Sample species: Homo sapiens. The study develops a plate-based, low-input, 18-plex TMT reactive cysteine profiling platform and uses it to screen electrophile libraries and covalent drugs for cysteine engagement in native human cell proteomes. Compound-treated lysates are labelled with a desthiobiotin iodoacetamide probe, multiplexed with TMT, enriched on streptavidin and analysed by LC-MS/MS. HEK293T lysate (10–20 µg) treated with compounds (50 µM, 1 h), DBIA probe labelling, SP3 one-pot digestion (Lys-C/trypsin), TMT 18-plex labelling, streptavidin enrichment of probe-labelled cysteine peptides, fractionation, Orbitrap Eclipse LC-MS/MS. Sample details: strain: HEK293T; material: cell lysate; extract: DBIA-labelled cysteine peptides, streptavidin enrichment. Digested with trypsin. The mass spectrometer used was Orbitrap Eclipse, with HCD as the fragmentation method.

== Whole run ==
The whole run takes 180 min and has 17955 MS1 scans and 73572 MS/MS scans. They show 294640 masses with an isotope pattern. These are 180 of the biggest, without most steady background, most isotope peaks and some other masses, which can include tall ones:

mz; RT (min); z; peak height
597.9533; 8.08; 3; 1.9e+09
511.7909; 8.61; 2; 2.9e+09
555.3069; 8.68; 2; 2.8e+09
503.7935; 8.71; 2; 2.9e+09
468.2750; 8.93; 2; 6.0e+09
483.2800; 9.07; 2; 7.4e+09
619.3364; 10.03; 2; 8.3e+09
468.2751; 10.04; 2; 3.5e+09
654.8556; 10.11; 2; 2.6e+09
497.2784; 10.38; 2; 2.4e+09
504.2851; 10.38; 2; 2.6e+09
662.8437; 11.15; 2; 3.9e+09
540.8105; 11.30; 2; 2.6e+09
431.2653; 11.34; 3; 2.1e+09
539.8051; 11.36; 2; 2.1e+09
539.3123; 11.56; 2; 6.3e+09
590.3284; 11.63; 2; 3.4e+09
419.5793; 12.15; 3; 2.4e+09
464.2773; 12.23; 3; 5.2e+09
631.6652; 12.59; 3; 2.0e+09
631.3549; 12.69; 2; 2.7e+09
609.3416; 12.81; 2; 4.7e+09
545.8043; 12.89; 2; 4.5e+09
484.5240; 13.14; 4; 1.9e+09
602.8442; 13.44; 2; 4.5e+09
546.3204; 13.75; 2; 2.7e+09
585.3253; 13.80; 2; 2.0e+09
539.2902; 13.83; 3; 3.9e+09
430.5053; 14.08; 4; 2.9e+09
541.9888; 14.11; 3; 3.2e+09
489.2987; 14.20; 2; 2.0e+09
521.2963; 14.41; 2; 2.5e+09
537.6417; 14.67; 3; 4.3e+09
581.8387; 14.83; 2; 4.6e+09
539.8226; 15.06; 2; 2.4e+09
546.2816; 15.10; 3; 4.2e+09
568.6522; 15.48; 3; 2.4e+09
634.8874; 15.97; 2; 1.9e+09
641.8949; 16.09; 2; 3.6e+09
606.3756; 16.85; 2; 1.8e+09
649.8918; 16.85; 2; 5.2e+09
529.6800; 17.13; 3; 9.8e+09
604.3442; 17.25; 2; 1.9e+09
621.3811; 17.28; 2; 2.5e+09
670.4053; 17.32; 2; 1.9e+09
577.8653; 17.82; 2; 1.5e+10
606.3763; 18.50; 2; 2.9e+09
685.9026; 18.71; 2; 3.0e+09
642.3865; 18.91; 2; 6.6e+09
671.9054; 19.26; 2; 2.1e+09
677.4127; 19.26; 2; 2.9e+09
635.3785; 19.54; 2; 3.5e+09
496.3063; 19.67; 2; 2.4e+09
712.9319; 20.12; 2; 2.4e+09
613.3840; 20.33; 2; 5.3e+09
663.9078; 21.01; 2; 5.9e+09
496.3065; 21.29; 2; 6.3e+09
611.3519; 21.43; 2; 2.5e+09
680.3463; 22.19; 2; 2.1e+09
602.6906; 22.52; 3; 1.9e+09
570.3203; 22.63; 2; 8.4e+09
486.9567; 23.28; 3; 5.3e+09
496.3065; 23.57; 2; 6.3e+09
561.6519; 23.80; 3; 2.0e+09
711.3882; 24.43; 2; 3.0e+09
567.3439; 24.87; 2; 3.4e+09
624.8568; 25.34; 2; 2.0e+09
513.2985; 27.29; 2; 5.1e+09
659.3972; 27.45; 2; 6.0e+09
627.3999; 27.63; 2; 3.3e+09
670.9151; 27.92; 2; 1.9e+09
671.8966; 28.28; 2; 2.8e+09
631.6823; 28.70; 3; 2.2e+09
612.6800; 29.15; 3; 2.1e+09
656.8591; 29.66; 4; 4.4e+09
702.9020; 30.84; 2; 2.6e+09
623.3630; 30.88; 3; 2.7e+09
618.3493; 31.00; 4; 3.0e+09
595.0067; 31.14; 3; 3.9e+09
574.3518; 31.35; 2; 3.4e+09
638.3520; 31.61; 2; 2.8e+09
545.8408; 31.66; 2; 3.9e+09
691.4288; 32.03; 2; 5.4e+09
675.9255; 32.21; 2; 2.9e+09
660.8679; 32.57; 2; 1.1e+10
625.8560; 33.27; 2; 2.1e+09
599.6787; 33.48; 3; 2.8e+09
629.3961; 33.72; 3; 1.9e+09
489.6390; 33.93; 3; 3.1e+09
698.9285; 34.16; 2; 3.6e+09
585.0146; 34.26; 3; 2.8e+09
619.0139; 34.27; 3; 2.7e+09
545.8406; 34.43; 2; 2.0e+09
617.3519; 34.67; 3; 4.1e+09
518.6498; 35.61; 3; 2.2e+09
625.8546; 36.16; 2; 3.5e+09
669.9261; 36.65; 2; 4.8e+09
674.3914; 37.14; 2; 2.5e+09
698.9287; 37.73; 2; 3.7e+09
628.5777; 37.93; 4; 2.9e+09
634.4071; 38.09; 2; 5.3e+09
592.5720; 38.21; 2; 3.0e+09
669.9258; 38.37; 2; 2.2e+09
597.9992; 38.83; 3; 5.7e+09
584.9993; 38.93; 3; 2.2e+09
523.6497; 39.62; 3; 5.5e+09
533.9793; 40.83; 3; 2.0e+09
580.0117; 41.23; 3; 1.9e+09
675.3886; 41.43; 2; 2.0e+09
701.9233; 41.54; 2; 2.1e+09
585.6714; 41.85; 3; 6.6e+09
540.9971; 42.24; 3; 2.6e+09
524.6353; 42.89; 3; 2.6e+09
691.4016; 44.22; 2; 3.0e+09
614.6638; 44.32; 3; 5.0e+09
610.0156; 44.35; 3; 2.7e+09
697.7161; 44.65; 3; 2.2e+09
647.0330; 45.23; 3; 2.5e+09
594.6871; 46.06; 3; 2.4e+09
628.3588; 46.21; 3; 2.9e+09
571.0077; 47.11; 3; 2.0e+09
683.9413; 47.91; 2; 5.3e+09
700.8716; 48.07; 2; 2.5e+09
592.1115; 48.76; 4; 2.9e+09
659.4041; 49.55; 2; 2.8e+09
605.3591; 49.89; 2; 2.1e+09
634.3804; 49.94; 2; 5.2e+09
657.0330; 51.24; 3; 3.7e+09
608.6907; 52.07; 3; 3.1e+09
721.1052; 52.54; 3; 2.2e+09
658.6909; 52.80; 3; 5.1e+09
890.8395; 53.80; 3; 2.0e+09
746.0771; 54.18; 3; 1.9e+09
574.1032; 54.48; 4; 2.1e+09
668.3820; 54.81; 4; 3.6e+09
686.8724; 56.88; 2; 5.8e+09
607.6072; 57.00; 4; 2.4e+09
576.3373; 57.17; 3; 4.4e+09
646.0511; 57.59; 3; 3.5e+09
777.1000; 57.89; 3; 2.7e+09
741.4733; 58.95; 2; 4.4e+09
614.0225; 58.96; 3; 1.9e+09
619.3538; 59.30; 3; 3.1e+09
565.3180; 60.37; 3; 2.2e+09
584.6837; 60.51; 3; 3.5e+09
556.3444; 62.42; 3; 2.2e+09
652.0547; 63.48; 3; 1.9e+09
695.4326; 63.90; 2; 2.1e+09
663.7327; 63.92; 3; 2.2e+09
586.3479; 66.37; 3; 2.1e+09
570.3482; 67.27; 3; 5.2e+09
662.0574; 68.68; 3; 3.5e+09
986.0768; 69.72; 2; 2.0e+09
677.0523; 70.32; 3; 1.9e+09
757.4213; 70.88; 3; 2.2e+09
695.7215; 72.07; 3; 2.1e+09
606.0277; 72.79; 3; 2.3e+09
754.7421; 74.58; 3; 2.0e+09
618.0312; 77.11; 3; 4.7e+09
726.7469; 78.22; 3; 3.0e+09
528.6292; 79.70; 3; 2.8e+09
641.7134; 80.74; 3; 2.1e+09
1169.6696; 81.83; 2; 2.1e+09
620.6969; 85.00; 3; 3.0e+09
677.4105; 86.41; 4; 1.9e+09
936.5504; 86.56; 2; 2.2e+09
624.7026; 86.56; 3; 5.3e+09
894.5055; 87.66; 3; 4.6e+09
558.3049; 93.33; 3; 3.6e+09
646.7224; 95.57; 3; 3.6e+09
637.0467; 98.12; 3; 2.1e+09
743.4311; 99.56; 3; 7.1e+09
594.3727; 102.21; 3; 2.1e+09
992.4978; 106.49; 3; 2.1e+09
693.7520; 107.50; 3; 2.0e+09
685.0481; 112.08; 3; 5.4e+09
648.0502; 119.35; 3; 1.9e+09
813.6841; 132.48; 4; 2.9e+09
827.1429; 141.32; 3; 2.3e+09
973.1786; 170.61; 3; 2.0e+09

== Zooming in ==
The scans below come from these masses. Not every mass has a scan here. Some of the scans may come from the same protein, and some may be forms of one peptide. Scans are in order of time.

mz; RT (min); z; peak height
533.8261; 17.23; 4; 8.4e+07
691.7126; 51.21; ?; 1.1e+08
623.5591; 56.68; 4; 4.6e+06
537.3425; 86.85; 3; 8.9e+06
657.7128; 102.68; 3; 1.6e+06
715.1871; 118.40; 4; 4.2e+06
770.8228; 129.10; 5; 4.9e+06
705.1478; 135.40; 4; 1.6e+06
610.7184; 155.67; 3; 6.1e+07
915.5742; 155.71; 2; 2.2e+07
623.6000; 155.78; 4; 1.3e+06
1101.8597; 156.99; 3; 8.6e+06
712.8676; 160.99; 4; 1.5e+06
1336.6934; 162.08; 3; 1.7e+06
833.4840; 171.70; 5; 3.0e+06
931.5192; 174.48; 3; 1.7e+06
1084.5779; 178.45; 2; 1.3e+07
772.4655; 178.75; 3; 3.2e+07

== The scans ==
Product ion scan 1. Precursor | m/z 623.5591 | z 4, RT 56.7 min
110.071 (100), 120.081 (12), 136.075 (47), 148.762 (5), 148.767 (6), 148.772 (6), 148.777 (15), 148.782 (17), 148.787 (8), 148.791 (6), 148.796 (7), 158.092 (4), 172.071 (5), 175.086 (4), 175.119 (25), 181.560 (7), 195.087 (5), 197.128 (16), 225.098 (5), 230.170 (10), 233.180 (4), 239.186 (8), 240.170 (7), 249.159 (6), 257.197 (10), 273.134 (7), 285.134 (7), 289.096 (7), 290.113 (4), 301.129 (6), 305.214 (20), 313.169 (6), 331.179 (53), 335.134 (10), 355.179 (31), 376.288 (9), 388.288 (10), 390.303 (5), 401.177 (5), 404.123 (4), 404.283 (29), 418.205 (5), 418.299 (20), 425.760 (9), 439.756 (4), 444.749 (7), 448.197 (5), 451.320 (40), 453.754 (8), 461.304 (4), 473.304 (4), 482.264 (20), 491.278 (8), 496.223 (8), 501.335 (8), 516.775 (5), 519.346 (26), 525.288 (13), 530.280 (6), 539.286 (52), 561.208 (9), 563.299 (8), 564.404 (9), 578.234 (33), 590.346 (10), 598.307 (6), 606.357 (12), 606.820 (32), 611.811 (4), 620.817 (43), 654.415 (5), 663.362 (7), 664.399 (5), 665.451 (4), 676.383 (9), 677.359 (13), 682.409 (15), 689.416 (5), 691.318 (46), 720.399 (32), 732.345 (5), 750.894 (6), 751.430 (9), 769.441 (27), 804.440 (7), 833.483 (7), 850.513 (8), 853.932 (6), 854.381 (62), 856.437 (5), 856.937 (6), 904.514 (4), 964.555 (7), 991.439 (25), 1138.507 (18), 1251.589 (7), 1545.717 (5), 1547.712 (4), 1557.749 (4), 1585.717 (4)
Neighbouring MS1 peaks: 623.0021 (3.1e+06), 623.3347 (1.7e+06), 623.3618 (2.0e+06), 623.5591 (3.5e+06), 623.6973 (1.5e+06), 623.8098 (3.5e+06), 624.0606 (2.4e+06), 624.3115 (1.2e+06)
Candidates, best first:
* [TMTpro]-LTYSHGNYLFHYIC[Carbamidomethyl]QDR (confidence 0.99)
Source protein: Vesicle-associated membrane protein 7 (VAMP7, P51809)
Marked peaks:
mz,ion
175.12,y1
418.21,y3
578.23,y4
691.32,y5
854.38,y6
991.44,y7
496.22,y7++
1138.51,y8
1251.59,y9
1585.72,y12
418.30,b1
519.35,b2
682.41,b3
769.44,b4
453.75,b5++
482.26,b6++
539.29,b7++
620.82,b8++
677.36,b9++
750.89,b10++
158.09,y1-NH3
401.18,y3-NH3
561.21,y4-NH3
501.34,b2-H2O
664.40,b3-H2O
751.43,b4-H2O
444.75,b5-H2O++
530.28,b7-H2O++
611.81,b8-H2O++
390.30,a1
654.42,a3
172.07,internal-GN
195.09,internal-HG
225.10,internal-SH
273.13,internal-HY-CO
285.13,internal-FH
289.10,internal-C[Carbamidomethyl]Q
301.13,internal-HY
335.13,internal-GNY
404.12,internal-C[Carbamidomethyl]QD
448.20,internal-FHY
110.07,Imm-H
120.08,Imm-F
136.08,Imm-Y
305.21,intact tag

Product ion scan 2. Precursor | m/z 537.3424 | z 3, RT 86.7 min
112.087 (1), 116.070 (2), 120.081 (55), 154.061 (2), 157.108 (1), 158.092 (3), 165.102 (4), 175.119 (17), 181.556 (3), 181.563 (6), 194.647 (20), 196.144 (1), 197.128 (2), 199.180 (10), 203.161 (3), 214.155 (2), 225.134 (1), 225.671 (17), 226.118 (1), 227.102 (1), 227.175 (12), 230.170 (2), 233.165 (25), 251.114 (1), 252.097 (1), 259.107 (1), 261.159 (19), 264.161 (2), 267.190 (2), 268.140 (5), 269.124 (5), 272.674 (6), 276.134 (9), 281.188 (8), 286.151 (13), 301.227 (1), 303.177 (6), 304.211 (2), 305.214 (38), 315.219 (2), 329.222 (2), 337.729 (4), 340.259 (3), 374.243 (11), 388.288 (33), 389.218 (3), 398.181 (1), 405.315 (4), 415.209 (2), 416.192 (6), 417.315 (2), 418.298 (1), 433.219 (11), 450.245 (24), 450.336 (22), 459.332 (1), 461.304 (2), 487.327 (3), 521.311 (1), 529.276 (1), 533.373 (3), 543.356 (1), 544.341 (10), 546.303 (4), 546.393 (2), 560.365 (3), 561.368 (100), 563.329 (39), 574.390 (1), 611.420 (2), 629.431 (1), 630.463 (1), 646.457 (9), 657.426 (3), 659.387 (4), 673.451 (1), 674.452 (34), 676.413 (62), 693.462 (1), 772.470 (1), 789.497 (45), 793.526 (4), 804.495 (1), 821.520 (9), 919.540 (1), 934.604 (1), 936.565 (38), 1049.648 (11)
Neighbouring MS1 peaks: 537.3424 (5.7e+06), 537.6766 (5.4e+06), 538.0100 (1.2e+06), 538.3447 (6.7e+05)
Candidates, best first:
* [TMTpro]-KQIFILLFQR (confidence 0.90)
* K[TMTpro]QIFILLFQR (confidence 0.05)
Same sequence; the site is what is uncertain.
Source protein: Exportin-2 (CSE1L, P55060)
Marked peaks, assuming the first:
mz,ion
175.12,y1
303.18,y2
450.25,y3
563.33,y4
676.41,y5
789.50,y6
936.57,y7
1049.65,y8
561.37,b2
281.19,b2++
674.45,b3
337.73,b3++
821.52,b4
934.60,b5
157.11,y1-H2O
158.09,y1-NH3
286.15,y2-NH3
433.22,y3-NH3
546.30,y4-NH3
659.39,y5-NH3
772.47,y6-NH3
919.54,y7-NH3
543.36,b2-H2O
544.34,b2-NH3
272.67,b2-NH3++
657.43,b3-NH3
804.50,b4-NH3
405.32,a1
533.37,a2
646.46,a3
793.53,a4
199.18,internal-IL-CO
227.18,internal-IL
233.17,internal-IF-CO
261.16,internal-IF
276.13,internal-FQ
340.26,internal-ILL
374.24,internal-IFI
389.22,internal-QIF
487.33,internal-IFIL
112.09,Imm-R-NH3
120.08,Imm-F
305.21,intact tag

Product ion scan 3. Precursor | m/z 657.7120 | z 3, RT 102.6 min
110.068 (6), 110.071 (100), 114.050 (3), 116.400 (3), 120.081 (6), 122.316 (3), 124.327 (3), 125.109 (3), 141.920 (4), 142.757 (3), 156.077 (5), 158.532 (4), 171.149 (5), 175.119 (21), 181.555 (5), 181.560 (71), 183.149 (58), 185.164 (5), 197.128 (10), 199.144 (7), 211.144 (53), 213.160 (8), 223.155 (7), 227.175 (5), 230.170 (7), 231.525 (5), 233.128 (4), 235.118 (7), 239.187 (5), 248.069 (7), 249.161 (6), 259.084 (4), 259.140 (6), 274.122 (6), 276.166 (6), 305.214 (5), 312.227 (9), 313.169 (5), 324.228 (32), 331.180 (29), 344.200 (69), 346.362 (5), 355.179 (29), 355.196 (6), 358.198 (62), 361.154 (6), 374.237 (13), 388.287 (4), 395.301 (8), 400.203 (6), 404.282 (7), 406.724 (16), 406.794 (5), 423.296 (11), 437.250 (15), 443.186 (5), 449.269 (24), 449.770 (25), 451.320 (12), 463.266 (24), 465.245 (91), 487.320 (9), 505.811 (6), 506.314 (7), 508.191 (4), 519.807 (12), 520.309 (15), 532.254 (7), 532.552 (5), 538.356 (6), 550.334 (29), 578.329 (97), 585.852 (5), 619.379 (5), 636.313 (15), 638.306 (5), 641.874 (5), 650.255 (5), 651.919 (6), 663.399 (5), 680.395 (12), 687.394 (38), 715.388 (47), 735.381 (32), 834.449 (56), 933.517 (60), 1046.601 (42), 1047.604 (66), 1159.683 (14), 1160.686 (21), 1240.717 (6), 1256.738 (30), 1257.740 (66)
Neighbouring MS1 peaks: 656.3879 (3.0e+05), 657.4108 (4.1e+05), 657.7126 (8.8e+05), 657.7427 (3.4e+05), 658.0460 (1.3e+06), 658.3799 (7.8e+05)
Candidates, best first:
* [TMTpro]-C[Carbamidomethyl]LHPLLVVVSC[Carbamidomethyl]LTR (confidence 0.99)
Source protein: ATP-dependent RNA helicase DHX30 (DHX30, Q7L2E3)
Marked peaks:
mz,ion
175.12,y1
276.17,y2
636.31,y5
735.38,y6
834.45,y7
933.52,y8
1046.60,y9
1159.68,y10
1256.74,y11
465.25,b1
578.33,b2
715.39,b3
358.20,b3++
406.72,b4++
463.27,b5++
519.81,b6++
259.14,y2-NH3
532.25,y4-NH3
437.25,a1
550.33,a2
687.39,a3
171.15,internal-VV-CO
183.15,internal-PL-CO
185.16,internal-LV-CO
199.14,internal-VV
211.14,internal-PL
213.16,internal-LV
227.18,internal-LL
235.12,internal-HP
248.07,internal-SC[Carbamidomethyl]
274.12,internal-C[Carbamidomethyl]L
312.23,internal-LVV
324.23,internal-PLL
361.15,internal-SC[Carbamidomethyl]L
423.30,internal-PLLV
110.07,Imm-H
305.21,intact tag
520.31,b6++ iso1

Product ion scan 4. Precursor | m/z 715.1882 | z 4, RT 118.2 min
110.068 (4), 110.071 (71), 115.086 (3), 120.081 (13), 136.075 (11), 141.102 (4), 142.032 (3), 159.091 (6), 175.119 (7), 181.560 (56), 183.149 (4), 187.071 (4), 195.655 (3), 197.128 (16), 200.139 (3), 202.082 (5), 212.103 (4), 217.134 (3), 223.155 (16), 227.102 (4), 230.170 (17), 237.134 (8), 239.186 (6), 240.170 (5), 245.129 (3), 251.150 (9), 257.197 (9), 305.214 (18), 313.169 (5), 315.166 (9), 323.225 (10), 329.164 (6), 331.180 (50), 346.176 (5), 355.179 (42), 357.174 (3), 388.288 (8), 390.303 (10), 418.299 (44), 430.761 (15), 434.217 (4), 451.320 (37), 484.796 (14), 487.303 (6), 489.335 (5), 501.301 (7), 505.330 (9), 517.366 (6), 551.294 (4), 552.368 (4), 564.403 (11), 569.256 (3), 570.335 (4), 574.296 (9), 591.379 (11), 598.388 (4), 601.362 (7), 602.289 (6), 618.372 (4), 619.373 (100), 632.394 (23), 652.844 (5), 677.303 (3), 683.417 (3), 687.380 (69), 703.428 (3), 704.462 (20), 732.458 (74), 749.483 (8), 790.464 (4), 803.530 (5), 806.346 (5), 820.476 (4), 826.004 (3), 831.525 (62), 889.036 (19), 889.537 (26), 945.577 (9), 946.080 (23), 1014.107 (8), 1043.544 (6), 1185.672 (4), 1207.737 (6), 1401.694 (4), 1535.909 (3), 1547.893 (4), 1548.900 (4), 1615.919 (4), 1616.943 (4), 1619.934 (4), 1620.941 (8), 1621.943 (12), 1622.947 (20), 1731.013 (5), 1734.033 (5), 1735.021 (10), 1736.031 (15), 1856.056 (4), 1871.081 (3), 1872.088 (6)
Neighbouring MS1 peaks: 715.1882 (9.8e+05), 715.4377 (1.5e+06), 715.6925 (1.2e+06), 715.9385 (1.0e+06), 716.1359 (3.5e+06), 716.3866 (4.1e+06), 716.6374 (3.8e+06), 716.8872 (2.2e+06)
Candidates, best first:
* [TMTpro]-ISNIVHISNLVRPFTLGQLK[TMTpro] (confidence 0.99)
Source protein: Apoptotic chromatin condensation inducer in the nucleus (ACIN1, Q9UKV3)
Marked peaks:
mz,ion
451.32,y1
564.40,y2
749.48,y4
1207.74,y8
889.04,y13++
945.58,y14++
1014.11,y15++
418.30,b1
505.33,b2
619.37,b3
732.46,b4
831.53,b5
484.80,b6++
826.00,b12++
601.36,b3-H2O
1731.01,b13-NH3
390.30,a1
591.38,a3
704.46,a4
803.53,a5
202.08,internal-SN
217.13,internal-PF-CO
223.16,internal-HI-CO
237.13,internal-VH
245.13,internal-PF
251.15,internal-HI
315.17,internal-SNI
346.18,internal-PFT
110.07,Imm-H
120.08,Imm-F
305.21,intact tag
889.54,y13++ iso1

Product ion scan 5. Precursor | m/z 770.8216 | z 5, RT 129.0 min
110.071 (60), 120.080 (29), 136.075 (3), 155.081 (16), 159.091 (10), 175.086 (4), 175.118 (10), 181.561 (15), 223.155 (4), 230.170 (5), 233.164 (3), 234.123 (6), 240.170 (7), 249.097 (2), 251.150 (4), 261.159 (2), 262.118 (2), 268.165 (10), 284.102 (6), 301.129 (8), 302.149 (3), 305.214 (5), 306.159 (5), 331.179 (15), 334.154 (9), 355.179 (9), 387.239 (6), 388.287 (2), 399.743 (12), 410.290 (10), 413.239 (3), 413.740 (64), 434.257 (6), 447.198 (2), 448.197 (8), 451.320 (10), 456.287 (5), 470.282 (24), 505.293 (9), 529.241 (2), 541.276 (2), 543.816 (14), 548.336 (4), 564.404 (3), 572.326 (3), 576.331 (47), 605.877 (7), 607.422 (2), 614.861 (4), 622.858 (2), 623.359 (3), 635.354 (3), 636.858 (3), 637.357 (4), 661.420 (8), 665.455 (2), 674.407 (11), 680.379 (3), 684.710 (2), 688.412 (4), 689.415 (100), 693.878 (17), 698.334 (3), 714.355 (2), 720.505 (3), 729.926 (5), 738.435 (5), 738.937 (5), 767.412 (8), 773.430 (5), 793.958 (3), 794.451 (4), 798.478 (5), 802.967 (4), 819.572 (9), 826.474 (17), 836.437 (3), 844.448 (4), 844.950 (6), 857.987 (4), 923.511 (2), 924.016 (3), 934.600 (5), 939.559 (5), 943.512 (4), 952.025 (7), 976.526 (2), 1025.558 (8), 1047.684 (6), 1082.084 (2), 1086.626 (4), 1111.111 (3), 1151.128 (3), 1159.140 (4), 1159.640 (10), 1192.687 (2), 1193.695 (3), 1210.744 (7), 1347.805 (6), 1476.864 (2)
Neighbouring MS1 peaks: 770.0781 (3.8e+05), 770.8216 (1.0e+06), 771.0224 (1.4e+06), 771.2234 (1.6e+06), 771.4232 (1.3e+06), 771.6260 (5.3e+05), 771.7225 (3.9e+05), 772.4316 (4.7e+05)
Candidates, best first:
* [TMTpro]-EAALHIFWNFPGIFGNQQQHYLDVIK[TMTpro]R (confidence 0.99)
Source protein: Importin-5 (IPO5, O00410)
Marked peaks:
mz,ion
175.12,y1
607.42,y2
720.51,y3
819.57,y4
410.29,y4++
934.60,y5
1047.68,y6
1210.74,y7
605.88,y7++
1347.81,y8
674.41,y8++
738.44,y9++
923.51,y12++
952.03,y13++
1025.56,y14++
1159.14,y17++
434.26,b1
505.29,b2
576.33,b3
689.42,b4
826.47,b5
413.74,b5++
939.56,b6
470.28,b6++
1086.63,b7
543.82,b7++
636.86,b8++
693.88,b9++
767.41,b10++
844.45,b12++
729.93,y9-NH3++
793.96,y10-NH3++
857.99,y11-NH3++
943.51,y13-NH3++
548.34,a3
661.42,a4
798.48,a5
155.08,internal-PG
223.16,internal-LH-CO
233.16,internal-IF-CO
234.12,internal-NF-CO
251.15,internal-LH
261.16,internal-IF
262.12,internal-NF
268.17,internal-PGI
301.13,internal-WN
302.15,internal-FPG
306.16,internal-FW-CO
334.15,internal-FW
447.20,internal-FGNQ
448.20,internal-FWN
529.24,internal-HYLD
110.07,Imm-H
120.08,Imm-F
136.08,Imm-Y
159.09,Imm-W
305.21,intact tag
637.36,b8++ iso1
738.94,y9++ iso1
844.95,b12++ iso1
924.02,y12++ iso1
1159.64,y17++ iso1

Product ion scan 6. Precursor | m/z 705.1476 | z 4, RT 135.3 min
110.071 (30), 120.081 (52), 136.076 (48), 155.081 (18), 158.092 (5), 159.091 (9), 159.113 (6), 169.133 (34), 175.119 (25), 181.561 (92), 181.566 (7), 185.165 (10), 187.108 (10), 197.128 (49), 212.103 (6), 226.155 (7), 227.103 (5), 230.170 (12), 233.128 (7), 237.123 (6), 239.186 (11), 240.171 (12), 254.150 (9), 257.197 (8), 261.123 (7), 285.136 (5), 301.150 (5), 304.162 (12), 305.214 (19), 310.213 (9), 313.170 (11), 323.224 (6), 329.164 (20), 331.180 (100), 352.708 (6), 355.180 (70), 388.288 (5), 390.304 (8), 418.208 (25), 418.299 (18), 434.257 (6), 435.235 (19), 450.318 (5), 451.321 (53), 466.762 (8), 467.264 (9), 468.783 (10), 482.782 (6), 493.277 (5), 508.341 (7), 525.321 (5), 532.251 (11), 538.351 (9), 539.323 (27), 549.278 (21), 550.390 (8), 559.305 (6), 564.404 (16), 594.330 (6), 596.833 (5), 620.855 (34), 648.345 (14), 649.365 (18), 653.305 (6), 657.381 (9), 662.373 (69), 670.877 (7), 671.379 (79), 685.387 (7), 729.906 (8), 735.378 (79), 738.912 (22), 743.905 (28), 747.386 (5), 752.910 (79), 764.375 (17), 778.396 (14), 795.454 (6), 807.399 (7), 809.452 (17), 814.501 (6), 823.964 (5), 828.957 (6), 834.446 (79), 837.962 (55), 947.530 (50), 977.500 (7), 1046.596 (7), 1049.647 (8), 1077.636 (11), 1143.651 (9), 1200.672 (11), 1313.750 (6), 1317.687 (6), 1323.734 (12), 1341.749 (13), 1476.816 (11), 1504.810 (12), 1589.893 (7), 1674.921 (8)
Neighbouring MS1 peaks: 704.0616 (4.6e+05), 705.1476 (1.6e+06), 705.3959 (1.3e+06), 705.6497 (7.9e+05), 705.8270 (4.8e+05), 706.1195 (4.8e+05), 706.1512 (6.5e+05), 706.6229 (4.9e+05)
Candidates, best first:
* [TMTpro]-FRENLIYTYIGPVLVSVNPYR (confidence 0.99)
Source protein: Unconventional myosin-Ic (MYO1C, O00159)
Marked peaks:
mz,ion
175.12,y1
435.24,y3
549.28,y4
648.35,y5
735.38,y6
834.45,y7
947.53,y8
1046.60,y9
1143.65,y10
1200.67,y11
1313.75,y12
657.38,y12++
1476.82,y13
738.91,y13++
482.78,b5++
1077.64,b6
539.32,b6++
620.86,b7++
1341.75,b8
671.38,b8++
1504.81,b9
752.91,b9++
809.45,b10++
1674.92,b11
837.96,b11++
158.09,y1-NH3
418.21,y3-NH3
532.25,y4-NH3
729.91,y13-H2O++
1323.73,b8-H2O
662.37,b8-H2O++
743.91,b9-H2O++
828.96,b11-H2O++
1049.65,a6
155.08,internal-GP
159.11,internal-VS-CO
169.13,internal-PV-CO
187.11,internal-VS
197.13,internal-PV
212.10,internal-NP
233.13,internal-PY-CO
254.15,internal-GPV
261.12,internal-PY
301.15,internal-SVN
310.21,internal-PVL
120.08,Imm-F
136.08,Imm-Y
305.21,intact tag

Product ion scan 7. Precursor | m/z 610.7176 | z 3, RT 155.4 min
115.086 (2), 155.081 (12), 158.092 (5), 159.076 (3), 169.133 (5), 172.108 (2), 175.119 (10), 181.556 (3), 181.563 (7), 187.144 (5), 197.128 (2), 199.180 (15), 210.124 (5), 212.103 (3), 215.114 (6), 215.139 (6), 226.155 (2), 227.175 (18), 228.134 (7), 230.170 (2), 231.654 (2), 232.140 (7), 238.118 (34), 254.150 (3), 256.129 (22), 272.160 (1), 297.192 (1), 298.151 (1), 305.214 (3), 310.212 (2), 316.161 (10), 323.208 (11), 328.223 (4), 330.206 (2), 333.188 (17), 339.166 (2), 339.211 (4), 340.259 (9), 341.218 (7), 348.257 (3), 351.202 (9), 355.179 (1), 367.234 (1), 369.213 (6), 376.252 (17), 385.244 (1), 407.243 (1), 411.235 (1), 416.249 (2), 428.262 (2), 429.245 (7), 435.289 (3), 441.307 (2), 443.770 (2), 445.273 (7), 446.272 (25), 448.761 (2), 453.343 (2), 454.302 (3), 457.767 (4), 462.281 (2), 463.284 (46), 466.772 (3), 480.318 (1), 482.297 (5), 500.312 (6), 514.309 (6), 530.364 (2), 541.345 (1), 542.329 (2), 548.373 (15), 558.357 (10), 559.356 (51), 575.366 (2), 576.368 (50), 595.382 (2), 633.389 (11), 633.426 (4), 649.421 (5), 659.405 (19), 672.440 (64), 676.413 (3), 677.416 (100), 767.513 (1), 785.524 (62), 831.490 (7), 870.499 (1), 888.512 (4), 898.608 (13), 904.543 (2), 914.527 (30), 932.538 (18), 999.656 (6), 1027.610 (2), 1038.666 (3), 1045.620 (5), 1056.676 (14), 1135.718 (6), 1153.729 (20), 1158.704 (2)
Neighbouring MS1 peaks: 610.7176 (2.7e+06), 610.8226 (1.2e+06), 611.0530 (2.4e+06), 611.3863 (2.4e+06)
Candidates, best first:
* [TMTpro]-ASITPGTILIILTGR (confidence 0.99)
Source protein: Large ribosomal subunit protein eL6 (RPL6, Q02878)
Marked peaks:
mz,ion
175.12,y1
232.14,y2
333.19,y3
446.27,y4
559.36,y5
672.44,y6
785.52,y7
898.61,y8
999.66,y9
1056.68,y10
1153.73,y11
376.25,b1
463.28,b2
576.37,b3
677.42,b4
831.49,b6
932.54,b7
1045.62,b8
1158.70,b9
158.09,y1-NH3
215.11,y2-NH3
316.16,y3-NH3
428.26,y4-H2O
429.25,y4-NH3
541.35,y5-H2O
542.33,y5-NH3
767.51,y7-H2O
1038.67,y10-H2O
1135.72,y11-H2O
445.27,b2-H2O
558.36,b3-H2O
659.41,b4-H2O
914.53,b7-H2O
1027.61,b8-H2O
348.26,a1
435.29,a2
548.37,a3
649.42,a4
904.54,a7
155.08,internal-PG
159.08,internal-GT
187.14,internal-IT-CO
197.13,internal-IT-H2O
199.18,internal-IL-CO
215.14,internal-IT
227.18,internal-IL
238.12,internal-TPG-H2O
254.15,internal-GTI-H2O
256.13,internal-TPG
272.16,internal-GTI
310.21,internal-TIL-H2O
328.22,internal-TIL
340.26,internal-ILI
369.21,internal-ITPG
385.24,internal-GTIL
441.31,internal-TILI
453.34,internal-ILII
482.30,internal-PGTIL
595.38,internal-PGTILI
305.21,intact tag

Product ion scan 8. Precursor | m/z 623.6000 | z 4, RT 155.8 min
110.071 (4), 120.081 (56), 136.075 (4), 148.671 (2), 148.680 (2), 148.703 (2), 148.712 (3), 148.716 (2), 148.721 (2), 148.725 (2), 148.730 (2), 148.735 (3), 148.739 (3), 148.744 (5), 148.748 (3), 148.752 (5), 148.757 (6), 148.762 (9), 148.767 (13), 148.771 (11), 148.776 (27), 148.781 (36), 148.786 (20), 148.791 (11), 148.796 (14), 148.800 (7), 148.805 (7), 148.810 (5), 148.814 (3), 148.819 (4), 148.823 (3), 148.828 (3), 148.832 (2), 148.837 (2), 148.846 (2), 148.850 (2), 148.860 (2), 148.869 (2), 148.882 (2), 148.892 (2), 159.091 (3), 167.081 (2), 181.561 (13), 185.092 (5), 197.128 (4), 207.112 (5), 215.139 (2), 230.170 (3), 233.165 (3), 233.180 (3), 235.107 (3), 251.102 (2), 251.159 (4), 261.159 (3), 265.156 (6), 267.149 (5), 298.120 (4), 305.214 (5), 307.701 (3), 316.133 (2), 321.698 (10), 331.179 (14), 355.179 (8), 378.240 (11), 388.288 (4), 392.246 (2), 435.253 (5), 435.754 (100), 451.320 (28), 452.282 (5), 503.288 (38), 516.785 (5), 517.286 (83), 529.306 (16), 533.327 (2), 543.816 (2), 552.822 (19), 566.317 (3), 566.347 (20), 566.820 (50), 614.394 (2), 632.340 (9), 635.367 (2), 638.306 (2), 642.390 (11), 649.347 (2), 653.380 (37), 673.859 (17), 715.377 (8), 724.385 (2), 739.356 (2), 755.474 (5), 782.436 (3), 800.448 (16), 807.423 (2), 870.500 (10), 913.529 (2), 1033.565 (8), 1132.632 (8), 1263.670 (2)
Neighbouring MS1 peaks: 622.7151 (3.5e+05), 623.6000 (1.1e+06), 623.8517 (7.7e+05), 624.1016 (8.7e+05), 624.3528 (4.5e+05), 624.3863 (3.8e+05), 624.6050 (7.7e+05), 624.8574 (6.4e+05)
Candidates, best first:
* [TMTpro]-SHLLDYVMTTLLFSDK[TMTpro] (confidence 0.99)
Source protein: Pachytene checkpoint protein 2 homolog (TRIP13, Q15645)
Marked peaks:
mz,ion
451.32,y1
566.35,y2
653.38,y3
800.45,y4
913.53,y5
392.25,b1
529.31,b2
265.16,b2++
642.39,b3
321.70,b3++
755.47,b4
378.24,b4++
870.50,b5
435.75,b5++
1033.57,b6
517.29,b6++
1132.63,b7
566.82,b7++
1263.67,b8
632.34,b8++
635.37,y3-H2O
782.44,y4-H2O
673.86,b9-H2O++
724.39,b10-H2O++
614.39,a3
197.13,internal-TL-H2O
207.11,internal-FS-CO
215.14,internal-TL
233.17,internal-LF-CO
235.11,internal-FS
261.16,internal-LF
110.07,Imm-H
120.08,Imm-F
136.08,Imm-Y
305.21,intact tag

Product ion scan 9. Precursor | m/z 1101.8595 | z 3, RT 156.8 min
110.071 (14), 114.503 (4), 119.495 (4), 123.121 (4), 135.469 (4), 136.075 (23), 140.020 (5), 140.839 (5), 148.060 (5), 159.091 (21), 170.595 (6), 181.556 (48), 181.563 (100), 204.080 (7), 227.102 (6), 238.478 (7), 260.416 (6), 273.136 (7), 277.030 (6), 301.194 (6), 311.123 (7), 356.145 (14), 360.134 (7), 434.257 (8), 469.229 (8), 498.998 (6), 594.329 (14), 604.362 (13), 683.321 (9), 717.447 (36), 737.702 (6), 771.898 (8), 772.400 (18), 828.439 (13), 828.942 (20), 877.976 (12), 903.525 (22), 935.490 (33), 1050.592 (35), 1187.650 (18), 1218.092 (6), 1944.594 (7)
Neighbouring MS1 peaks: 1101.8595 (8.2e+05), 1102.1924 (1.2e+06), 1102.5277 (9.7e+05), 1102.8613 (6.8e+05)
Candidates, best first:
* [TMTpro]-EIGLWFHPEELVDYTSC[Carbamidomethyl]AQNWIYE (confidence 0.99)
Source protein: Nucleoside diphosphate kinase A (NME1, P15531)
Marked peaks:
mz,ion
148.06,y1
311.12,y2
434.26,b1
604.36,b3
717.45,b4
903.53,b5
1050.59,b6
1187.65,b7
594.33,b7++
771.90,b10++
828.44,b11++
877.98,b12++
935.49,b13++
227.10,internal-PE
356.15,internal-PEE
360.13,internal-C[Carbamidomethyl]AQ
469.23,internal-PEEL
683.32,internal-PEELVD
110.07,Imm-H
136.08,Imm-Y
159.09,Imm-W
828.94,b11++ iso1

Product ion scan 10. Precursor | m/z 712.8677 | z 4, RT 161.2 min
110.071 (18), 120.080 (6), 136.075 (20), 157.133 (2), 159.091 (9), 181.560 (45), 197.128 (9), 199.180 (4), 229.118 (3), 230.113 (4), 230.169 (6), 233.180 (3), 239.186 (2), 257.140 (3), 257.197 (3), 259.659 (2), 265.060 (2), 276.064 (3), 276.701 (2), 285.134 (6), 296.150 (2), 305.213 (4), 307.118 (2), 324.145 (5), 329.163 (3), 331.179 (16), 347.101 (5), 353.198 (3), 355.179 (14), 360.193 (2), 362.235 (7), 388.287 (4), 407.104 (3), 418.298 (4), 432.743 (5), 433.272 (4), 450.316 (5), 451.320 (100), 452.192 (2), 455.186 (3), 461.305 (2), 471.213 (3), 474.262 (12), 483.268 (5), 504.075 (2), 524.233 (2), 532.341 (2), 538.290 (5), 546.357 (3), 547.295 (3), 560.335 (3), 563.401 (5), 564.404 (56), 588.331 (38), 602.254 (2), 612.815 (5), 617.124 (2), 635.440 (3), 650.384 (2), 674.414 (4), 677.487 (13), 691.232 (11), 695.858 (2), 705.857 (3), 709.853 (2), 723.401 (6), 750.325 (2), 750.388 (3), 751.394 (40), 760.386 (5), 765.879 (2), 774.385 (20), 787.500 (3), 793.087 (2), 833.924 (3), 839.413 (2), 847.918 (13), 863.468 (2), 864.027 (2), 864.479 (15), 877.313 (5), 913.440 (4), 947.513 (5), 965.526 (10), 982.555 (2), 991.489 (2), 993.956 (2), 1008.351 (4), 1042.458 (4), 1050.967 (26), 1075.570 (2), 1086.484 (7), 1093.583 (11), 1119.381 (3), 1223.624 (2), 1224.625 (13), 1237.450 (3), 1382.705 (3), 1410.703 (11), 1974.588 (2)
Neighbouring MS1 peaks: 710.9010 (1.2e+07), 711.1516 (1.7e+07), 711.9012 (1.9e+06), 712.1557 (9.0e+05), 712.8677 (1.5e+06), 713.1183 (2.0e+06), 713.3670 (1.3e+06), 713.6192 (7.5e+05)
Candidates, best first:
* [TMTpro]-GPEYLTQMWHFMC[Carbamidomethyl]DALIK[TMTpro] (confidence 0.99)
Source protein: Importin-5 (IPO5, O00410)
Marked peaks:
mz,ion
451.32,y1
564.40,y2
677.49,y3
362.24,b1
588.33,b3
751.39,b4
864.48,b5
965.53,b6
1093.58,b7
1224.63,b8
1410.70,b9
774.39,b10++
847.92,b11++
913.44,b12++
1050.97,b14++
1086.48,b15++
947.51,b6-H2O
1075.57,b7-H2O
765.88,b10-NH3++
839.41,b11-NH3++
1042.46,b14-NH3++
560.34,a3
723.40,a4
1382.71,a9
230.11,internal-TQ
257.14,internal-HF-CO
276.06,internal-C[Carbamidomethyl]D
285.13,internal-HF
296.15,internal-WH-CO
324.15,internal-WH
347.10,internal-C[Carbamidomethyl]DA
407.10,internal-MC[Carbamidomethyl]D
455.19,internal-MWH
471.21,internal-WHF
602.25,internal-MWHF
110.07,Imm-H
120.08,Imm-F
136.08,Imm-Y
159.09,Imm-W
305.21,intact tag

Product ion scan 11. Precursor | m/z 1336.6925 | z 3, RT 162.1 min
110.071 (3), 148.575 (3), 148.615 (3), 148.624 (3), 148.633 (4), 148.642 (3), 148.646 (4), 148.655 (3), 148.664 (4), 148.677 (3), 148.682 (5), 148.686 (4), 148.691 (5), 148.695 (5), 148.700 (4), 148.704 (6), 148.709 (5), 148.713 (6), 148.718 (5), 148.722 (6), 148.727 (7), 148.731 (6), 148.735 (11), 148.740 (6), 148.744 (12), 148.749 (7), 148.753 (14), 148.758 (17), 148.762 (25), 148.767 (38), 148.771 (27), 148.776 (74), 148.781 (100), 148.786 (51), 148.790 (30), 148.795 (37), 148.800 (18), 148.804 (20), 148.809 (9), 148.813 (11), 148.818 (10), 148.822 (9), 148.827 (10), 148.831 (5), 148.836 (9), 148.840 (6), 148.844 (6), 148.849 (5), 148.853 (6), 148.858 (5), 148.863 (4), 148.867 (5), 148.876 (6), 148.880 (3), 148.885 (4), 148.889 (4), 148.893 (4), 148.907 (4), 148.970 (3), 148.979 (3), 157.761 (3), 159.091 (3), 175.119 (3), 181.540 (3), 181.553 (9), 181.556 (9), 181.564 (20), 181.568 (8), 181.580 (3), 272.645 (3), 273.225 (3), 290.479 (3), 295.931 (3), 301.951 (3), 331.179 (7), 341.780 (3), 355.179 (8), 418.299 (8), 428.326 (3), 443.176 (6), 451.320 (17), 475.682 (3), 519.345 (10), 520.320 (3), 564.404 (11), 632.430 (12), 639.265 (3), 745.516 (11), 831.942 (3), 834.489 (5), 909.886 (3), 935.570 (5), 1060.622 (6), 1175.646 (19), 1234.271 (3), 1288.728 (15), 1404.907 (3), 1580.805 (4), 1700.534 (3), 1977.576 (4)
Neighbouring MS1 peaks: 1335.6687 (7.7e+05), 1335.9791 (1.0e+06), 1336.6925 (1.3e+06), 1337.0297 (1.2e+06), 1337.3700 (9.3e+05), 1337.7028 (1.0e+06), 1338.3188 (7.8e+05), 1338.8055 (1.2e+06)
Candidates, best first:
* [TMTpro]-LTIIGEEDLPSEEVDQELIEDSQWEEILK[TMTpro] (confidence 0.90)
Source protein: 3'(2'),5'-bisphosphate nucleotidase 1 (BPNT1, O95861)
Marked peaks:
mz,ion
451.32,y1
564.40,y2
935.57,y5
1580.81,y10
418.30,b1
519.35,b2
632.43,b3
745.52,b4
1060.62,b7
1175.65,b8
1288.73,b9
159.09,Imm-W

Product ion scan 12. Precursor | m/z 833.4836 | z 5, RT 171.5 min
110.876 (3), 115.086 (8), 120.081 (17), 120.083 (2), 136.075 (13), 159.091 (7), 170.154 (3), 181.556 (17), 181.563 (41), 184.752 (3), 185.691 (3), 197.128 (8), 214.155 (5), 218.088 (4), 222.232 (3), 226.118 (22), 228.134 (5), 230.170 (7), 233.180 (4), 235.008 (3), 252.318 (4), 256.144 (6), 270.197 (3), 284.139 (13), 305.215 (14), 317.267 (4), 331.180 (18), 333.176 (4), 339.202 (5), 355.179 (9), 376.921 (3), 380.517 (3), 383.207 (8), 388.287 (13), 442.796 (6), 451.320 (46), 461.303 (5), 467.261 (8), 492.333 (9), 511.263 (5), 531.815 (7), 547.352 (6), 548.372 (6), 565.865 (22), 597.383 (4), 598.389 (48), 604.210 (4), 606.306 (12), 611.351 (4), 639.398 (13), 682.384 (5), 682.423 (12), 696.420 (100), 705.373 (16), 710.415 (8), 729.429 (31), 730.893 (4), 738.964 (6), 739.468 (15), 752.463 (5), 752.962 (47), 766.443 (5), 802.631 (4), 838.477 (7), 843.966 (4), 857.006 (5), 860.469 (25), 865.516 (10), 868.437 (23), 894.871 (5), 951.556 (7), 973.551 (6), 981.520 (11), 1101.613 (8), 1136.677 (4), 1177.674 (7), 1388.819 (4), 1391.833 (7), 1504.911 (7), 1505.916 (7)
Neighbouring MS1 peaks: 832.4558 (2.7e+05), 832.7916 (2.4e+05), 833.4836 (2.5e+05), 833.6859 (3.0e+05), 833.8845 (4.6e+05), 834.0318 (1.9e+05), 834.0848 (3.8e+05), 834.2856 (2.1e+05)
Candidates, best first:
* [TMTpro]-K[TMTpro]FVFFNIPQIQYK[TMTpro]NPWVQIMMFK[TMTpro] (confidence 0.99)
Source protein: Small ribosomal subunit protein mS25 (MRPS25, P82663)
Marked peaks:
mz,ion
451.32,y1
598.39,y2
729.43,y3
860.47,y4
973.55,y5
1101.61,y6
442.80,b2++
492.33,b3++
565.87,b4++
639.40,b5++
1391.83,b6
696.42,b6++
1504.91,b7
752.96,b7++
865.52,b9++
857.01,b9-NH3++
226.12,internal-PQ
228.13,internal-NI
256.14,internal-PW-CO
284.14,internal-PW
339.20,internal-IPQ
383.21,internal-PWV
467.26,internal-PQIQ
511.26,internal-PWVQ
547.35,internal-K[TMTpro]N
710.42,internal-YK[TMTpro]N
838.48,internal-QYK[TMTpro]N
120.08,Imm-F
136.08,Imm-Y
159.09,Imm-W
305.22,intact tag
1505.92,b7 iso1

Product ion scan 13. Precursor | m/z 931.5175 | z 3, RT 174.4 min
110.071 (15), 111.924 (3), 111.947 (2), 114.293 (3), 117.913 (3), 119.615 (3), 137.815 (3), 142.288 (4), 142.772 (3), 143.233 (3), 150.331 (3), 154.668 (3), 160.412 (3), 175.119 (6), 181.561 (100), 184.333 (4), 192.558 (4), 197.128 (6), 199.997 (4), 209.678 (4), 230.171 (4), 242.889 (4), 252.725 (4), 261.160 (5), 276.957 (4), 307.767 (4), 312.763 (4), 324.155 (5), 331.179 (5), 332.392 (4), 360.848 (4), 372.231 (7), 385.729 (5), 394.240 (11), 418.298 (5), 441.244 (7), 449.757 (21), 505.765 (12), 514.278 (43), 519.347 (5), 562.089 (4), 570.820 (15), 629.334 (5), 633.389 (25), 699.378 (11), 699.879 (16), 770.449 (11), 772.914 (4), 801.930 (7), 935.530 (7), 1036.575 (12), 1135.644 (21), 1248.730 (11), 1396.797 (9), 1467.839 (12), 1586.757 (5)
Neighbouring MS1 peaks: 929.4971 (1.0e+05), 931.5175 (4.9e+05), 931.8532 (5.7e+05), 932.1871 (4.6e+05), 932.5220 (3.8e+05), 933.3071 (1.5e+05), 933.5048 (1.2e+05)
Candidates, best first:
* [TMTpro]-LTNHQELWAFIVTNLASVYIR (confidence 0.99)
Source protein: MAU2 chromatid cohesion factor homolog (MAU2, Q9Y6X3)
Marked peaks:
mz,ion
175.12,y1
935.53,y8
1036.58,y9
1135.64,y10
1248.73,y11
418.30,b1
519.35,b2
633.39,b3
770.45,b4
385.73,b4++
449.76,b5++
514.28,b6++
570.82,b7++
699.38,b9++
772.91,b10++
441.24,b5-NH3++
505.77,b6-NH3++
261.16,internal-FI
110.07,Imm-H
699.88,b9++ iso1

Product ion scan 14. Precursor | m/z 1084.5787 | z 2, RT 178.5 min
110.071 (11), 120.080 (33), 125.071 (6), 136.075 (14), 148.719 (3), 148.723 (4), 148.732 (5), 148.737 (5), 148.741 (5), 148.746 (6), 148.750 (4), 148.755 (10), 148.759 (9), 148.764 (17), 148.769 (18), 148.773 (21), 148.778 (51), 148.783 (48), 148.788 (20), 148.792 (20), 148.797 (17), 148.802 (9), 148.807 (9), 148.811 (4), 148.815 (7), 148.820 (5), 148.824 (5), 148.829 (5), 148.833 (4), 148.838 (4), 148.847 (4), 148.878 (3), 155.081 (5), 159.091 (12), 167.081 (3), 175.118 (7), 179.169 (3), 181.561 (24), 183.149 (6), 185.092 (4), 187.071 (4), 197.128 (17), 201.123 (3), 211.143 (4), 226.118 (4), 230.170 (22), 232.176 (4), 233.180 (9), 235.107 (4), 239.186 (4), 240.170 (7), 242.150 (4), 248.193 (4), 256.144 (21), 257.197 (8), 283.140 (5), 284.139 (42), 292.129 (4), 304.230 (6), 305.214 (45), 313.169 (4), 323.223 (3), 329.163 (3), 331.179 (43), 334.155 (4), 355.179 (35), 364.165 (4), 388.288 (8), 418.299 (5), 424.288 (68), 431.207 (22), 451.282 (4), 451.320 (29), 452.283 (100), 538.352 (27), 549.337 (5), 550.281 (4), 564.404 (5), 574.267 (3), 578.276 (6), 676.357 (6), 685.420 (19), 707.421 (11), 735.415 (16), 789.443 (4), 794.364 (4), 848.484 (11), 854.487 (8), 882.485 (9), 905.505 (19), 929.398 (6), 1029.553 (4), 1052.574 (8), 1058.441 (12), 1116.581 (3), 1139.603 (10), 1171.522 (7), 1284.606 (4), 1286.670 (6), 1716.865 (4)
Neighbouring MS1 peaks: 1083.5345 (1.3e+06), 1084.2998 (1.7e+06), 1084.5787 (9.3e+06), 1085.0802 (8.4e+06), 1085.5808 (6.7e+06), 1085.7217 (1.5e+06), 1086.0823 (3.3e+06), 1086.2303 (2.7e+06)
Candidates, best first:
* [TMTpro]-FPWFFSFGYFSK[TMTpro] (confidence 0.99)
Source protein: Saccharopine dehydrogenase-like oxidoreductase (SCCPDH, Q8NBX0)
Marked peaks:
mz,ion
451.32,y1
538.35,y2
685.42,y3
848.48,y4
905.51,y5
1052.57,y6
1139.60,y7
1286.67,y8
1716.87,y11
452.28,b1
549.34,b2
735.42,b3
882.49,b4
1029.55,b5
1116.58,b6
424.29,a1
707.42,a3
854.49,a4
292.13,internal-SFG
431.21,internal-PWF
578.28,internal-PWFF
120.08,Imm-F
136.08,Imm-Y
159.09,Imm-W
305.21,intact tag

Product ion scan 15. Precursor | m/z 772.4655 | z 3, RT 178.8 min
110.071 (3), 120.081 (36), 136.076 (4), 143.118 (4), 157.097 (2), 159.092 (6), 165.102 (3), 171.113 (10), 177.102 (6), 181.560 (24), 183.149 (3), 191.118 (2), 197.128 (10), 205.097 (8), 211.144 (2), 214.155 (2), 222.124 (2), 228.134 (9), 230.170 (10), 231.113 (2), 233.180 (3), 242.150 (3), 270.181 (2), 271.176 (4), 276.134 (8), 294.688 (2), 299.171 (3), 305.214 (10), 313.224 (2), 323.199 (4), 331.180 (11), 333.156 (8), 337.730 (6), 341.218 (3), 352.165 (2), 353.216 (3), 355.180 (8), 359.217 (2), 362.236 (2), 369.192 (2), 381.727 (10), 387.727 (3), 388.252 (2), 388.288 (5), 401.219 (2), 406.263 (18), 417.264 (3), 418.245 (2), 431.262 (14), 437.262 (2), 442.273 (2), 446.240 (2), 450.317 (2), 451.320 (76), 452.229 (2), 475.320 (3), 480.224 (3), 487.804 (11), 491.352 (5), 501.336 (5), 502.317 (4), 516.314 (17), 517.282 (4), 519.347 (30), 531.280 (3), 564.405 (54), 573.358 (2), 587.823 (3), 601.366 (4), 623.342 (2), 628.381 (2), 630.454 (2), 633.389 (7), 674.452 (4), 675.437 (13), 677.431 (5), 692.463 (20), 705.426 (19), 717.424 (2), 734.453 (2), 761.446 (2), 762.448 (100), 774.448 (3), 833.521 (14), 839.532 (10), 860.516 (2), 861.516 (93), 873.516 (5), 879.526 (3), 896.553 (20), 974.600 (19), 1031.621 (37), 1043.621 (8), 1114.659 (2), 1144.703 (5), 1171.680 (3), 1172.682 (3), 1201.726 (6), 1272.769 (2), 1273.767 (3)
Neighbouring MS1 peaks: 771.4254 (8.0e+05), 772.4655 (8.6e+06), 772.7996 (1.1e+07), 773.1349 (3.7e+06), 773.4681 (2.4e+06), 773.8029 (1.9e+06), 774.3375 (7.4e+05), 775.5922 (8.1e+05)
Candidates, best first:
* [TMTpro]-TIWGVLGLGAFGFQLK[TMTpro] (confidence 0.99)
Source protein: 3'(2'),5'-bisphosphate nucleotidase 1 (BPNT1, O95861)
Marked peaks:
mz,ion
451.32,y1
564.41,y2
692.46,y3
839.53,y4
896.55,y5
1043.62,y6
1114.66,y7
1171.68,y8
406.26,b1
519.35,b2
705.43,b3
762.45,b4
861.52,b5
974.60,b6
1031.62,b7
1144.70,b8
1201.73,b9
1272.77,b10
674.45,y3-H2O
675.44,y3-NH3
879.53,y5-NH3
501.34,b2-H2O
491.35,a2
677.43,a3
734.45,a4
833.52,a5
143.12,internal-LG-CO
157.10,internal-GV
171.11,internal-LG
177.10,internal-FG-CO
205.10,internal-FG
214.16,internal-QL-CO
228.13,internal-GLG
242.15,internal-QL
270.18,internal-GVL
276.13,internal-FQ
299.17,internal-GLGA
333.16,internal-GFQ
341.22,internal-LGLG
352.17,internal-FGF
446.24,internal-GFQL
480.22,internal-FGFQ
120.08,Imm-F
159.09,Imm-W
305.21,intact tag
1172.68,y8 iso1

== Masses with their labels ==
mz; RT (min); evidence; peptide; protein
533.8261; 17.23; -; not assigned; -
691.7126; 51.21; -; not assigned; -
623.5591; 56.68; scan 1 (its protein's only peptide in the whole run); [TMTpro]-LTYSHGNYLFHYIC[Carbamidomethyl]QDR; VAMP7 (rests on one peptide)
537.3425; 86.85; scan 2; [TMTpro]-KQIFILLFQR (site uncertain); CSE1L
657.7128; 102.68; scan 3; [TMTpro]-C[Carbamidomethyl]LHPLLVVVSC[Carbamidomethyl]LTR; DHX30
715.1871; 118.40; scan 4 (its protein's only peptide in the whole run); [TMTpro]-ISNIVHISNLVRPFTLGQLK[TMTpro]; ACIN1 (rests on one peptide)
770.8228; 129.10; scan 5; [TMTpro]-EAALHIFWNFPGIFGNQQQHYLDVIK[TMTpro]R; IPO5
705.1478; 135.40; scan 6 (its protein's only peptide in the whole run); [TMTpro]-FRENLIYTYIGPVLVSVNPYR; MYO1C (rests on one peptide)
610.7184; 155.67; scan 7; [TMTpro]-ASITPGTILIILTGR; RPL6
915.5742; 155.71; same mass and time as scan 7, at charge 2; [TMTpro]-ASITPGTILIILTGR; RPL6
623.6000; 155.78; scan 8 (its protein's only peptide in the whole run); [TMTpro]-SHLLDYVMTTLLFSDK[TMTpro]; TRIP13 (rests on one peptide)
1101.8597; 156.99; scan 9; [TMTpro]-EIGLWFHPEELVDYTSC[Carbamidomethyl]AQNWIYE; NME1
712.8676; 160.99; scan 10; [TMTpro]-GPEYLTQMWHFMC[Carbamidomethyl]DALIK[TMTpro]; IPO5
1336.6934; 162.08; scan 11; [TMTpro]-LTIIGEEDLPSEEVDQELIEDSQWEEILK[TMTpro]; BPNT1
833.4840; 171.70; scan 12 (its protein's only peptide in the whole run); [TMTpro]-K[TMTpro]FVFFNIPQIQYK[TMTpro]NPWVQIMMFK[TMTpro]; MRPS25 (rests on one peptide)
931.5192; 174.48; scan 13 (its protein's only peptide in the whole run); [TMTpro]-LTNHQELWAFIVTNLASVYIR; MAU2 (rests on one peptide)
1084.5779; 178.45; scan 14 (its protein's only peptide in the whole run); [TMTpro]-FPWFFSFGYFSK[TMTpro]; SCCPDH (rests on one peptide)
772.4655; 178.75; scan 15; [TMTpro]-TIWGVLGLGAFGFQLK[TMTpro]; BPNT1

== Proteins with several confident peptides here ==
- Scans 5 and 10: 2 peptides of Importin-5 (IPO5, O00410). These scans cover residues 149-175 and 738-755 of its 1097 residues.
- Scans 11 and 15: 2 peptides of 3'(2'),5'-bisphosphate nucleotidase 1 (BPNT1, O95861). These scans cover residues 69-97 and 168-183 of its 308 residues.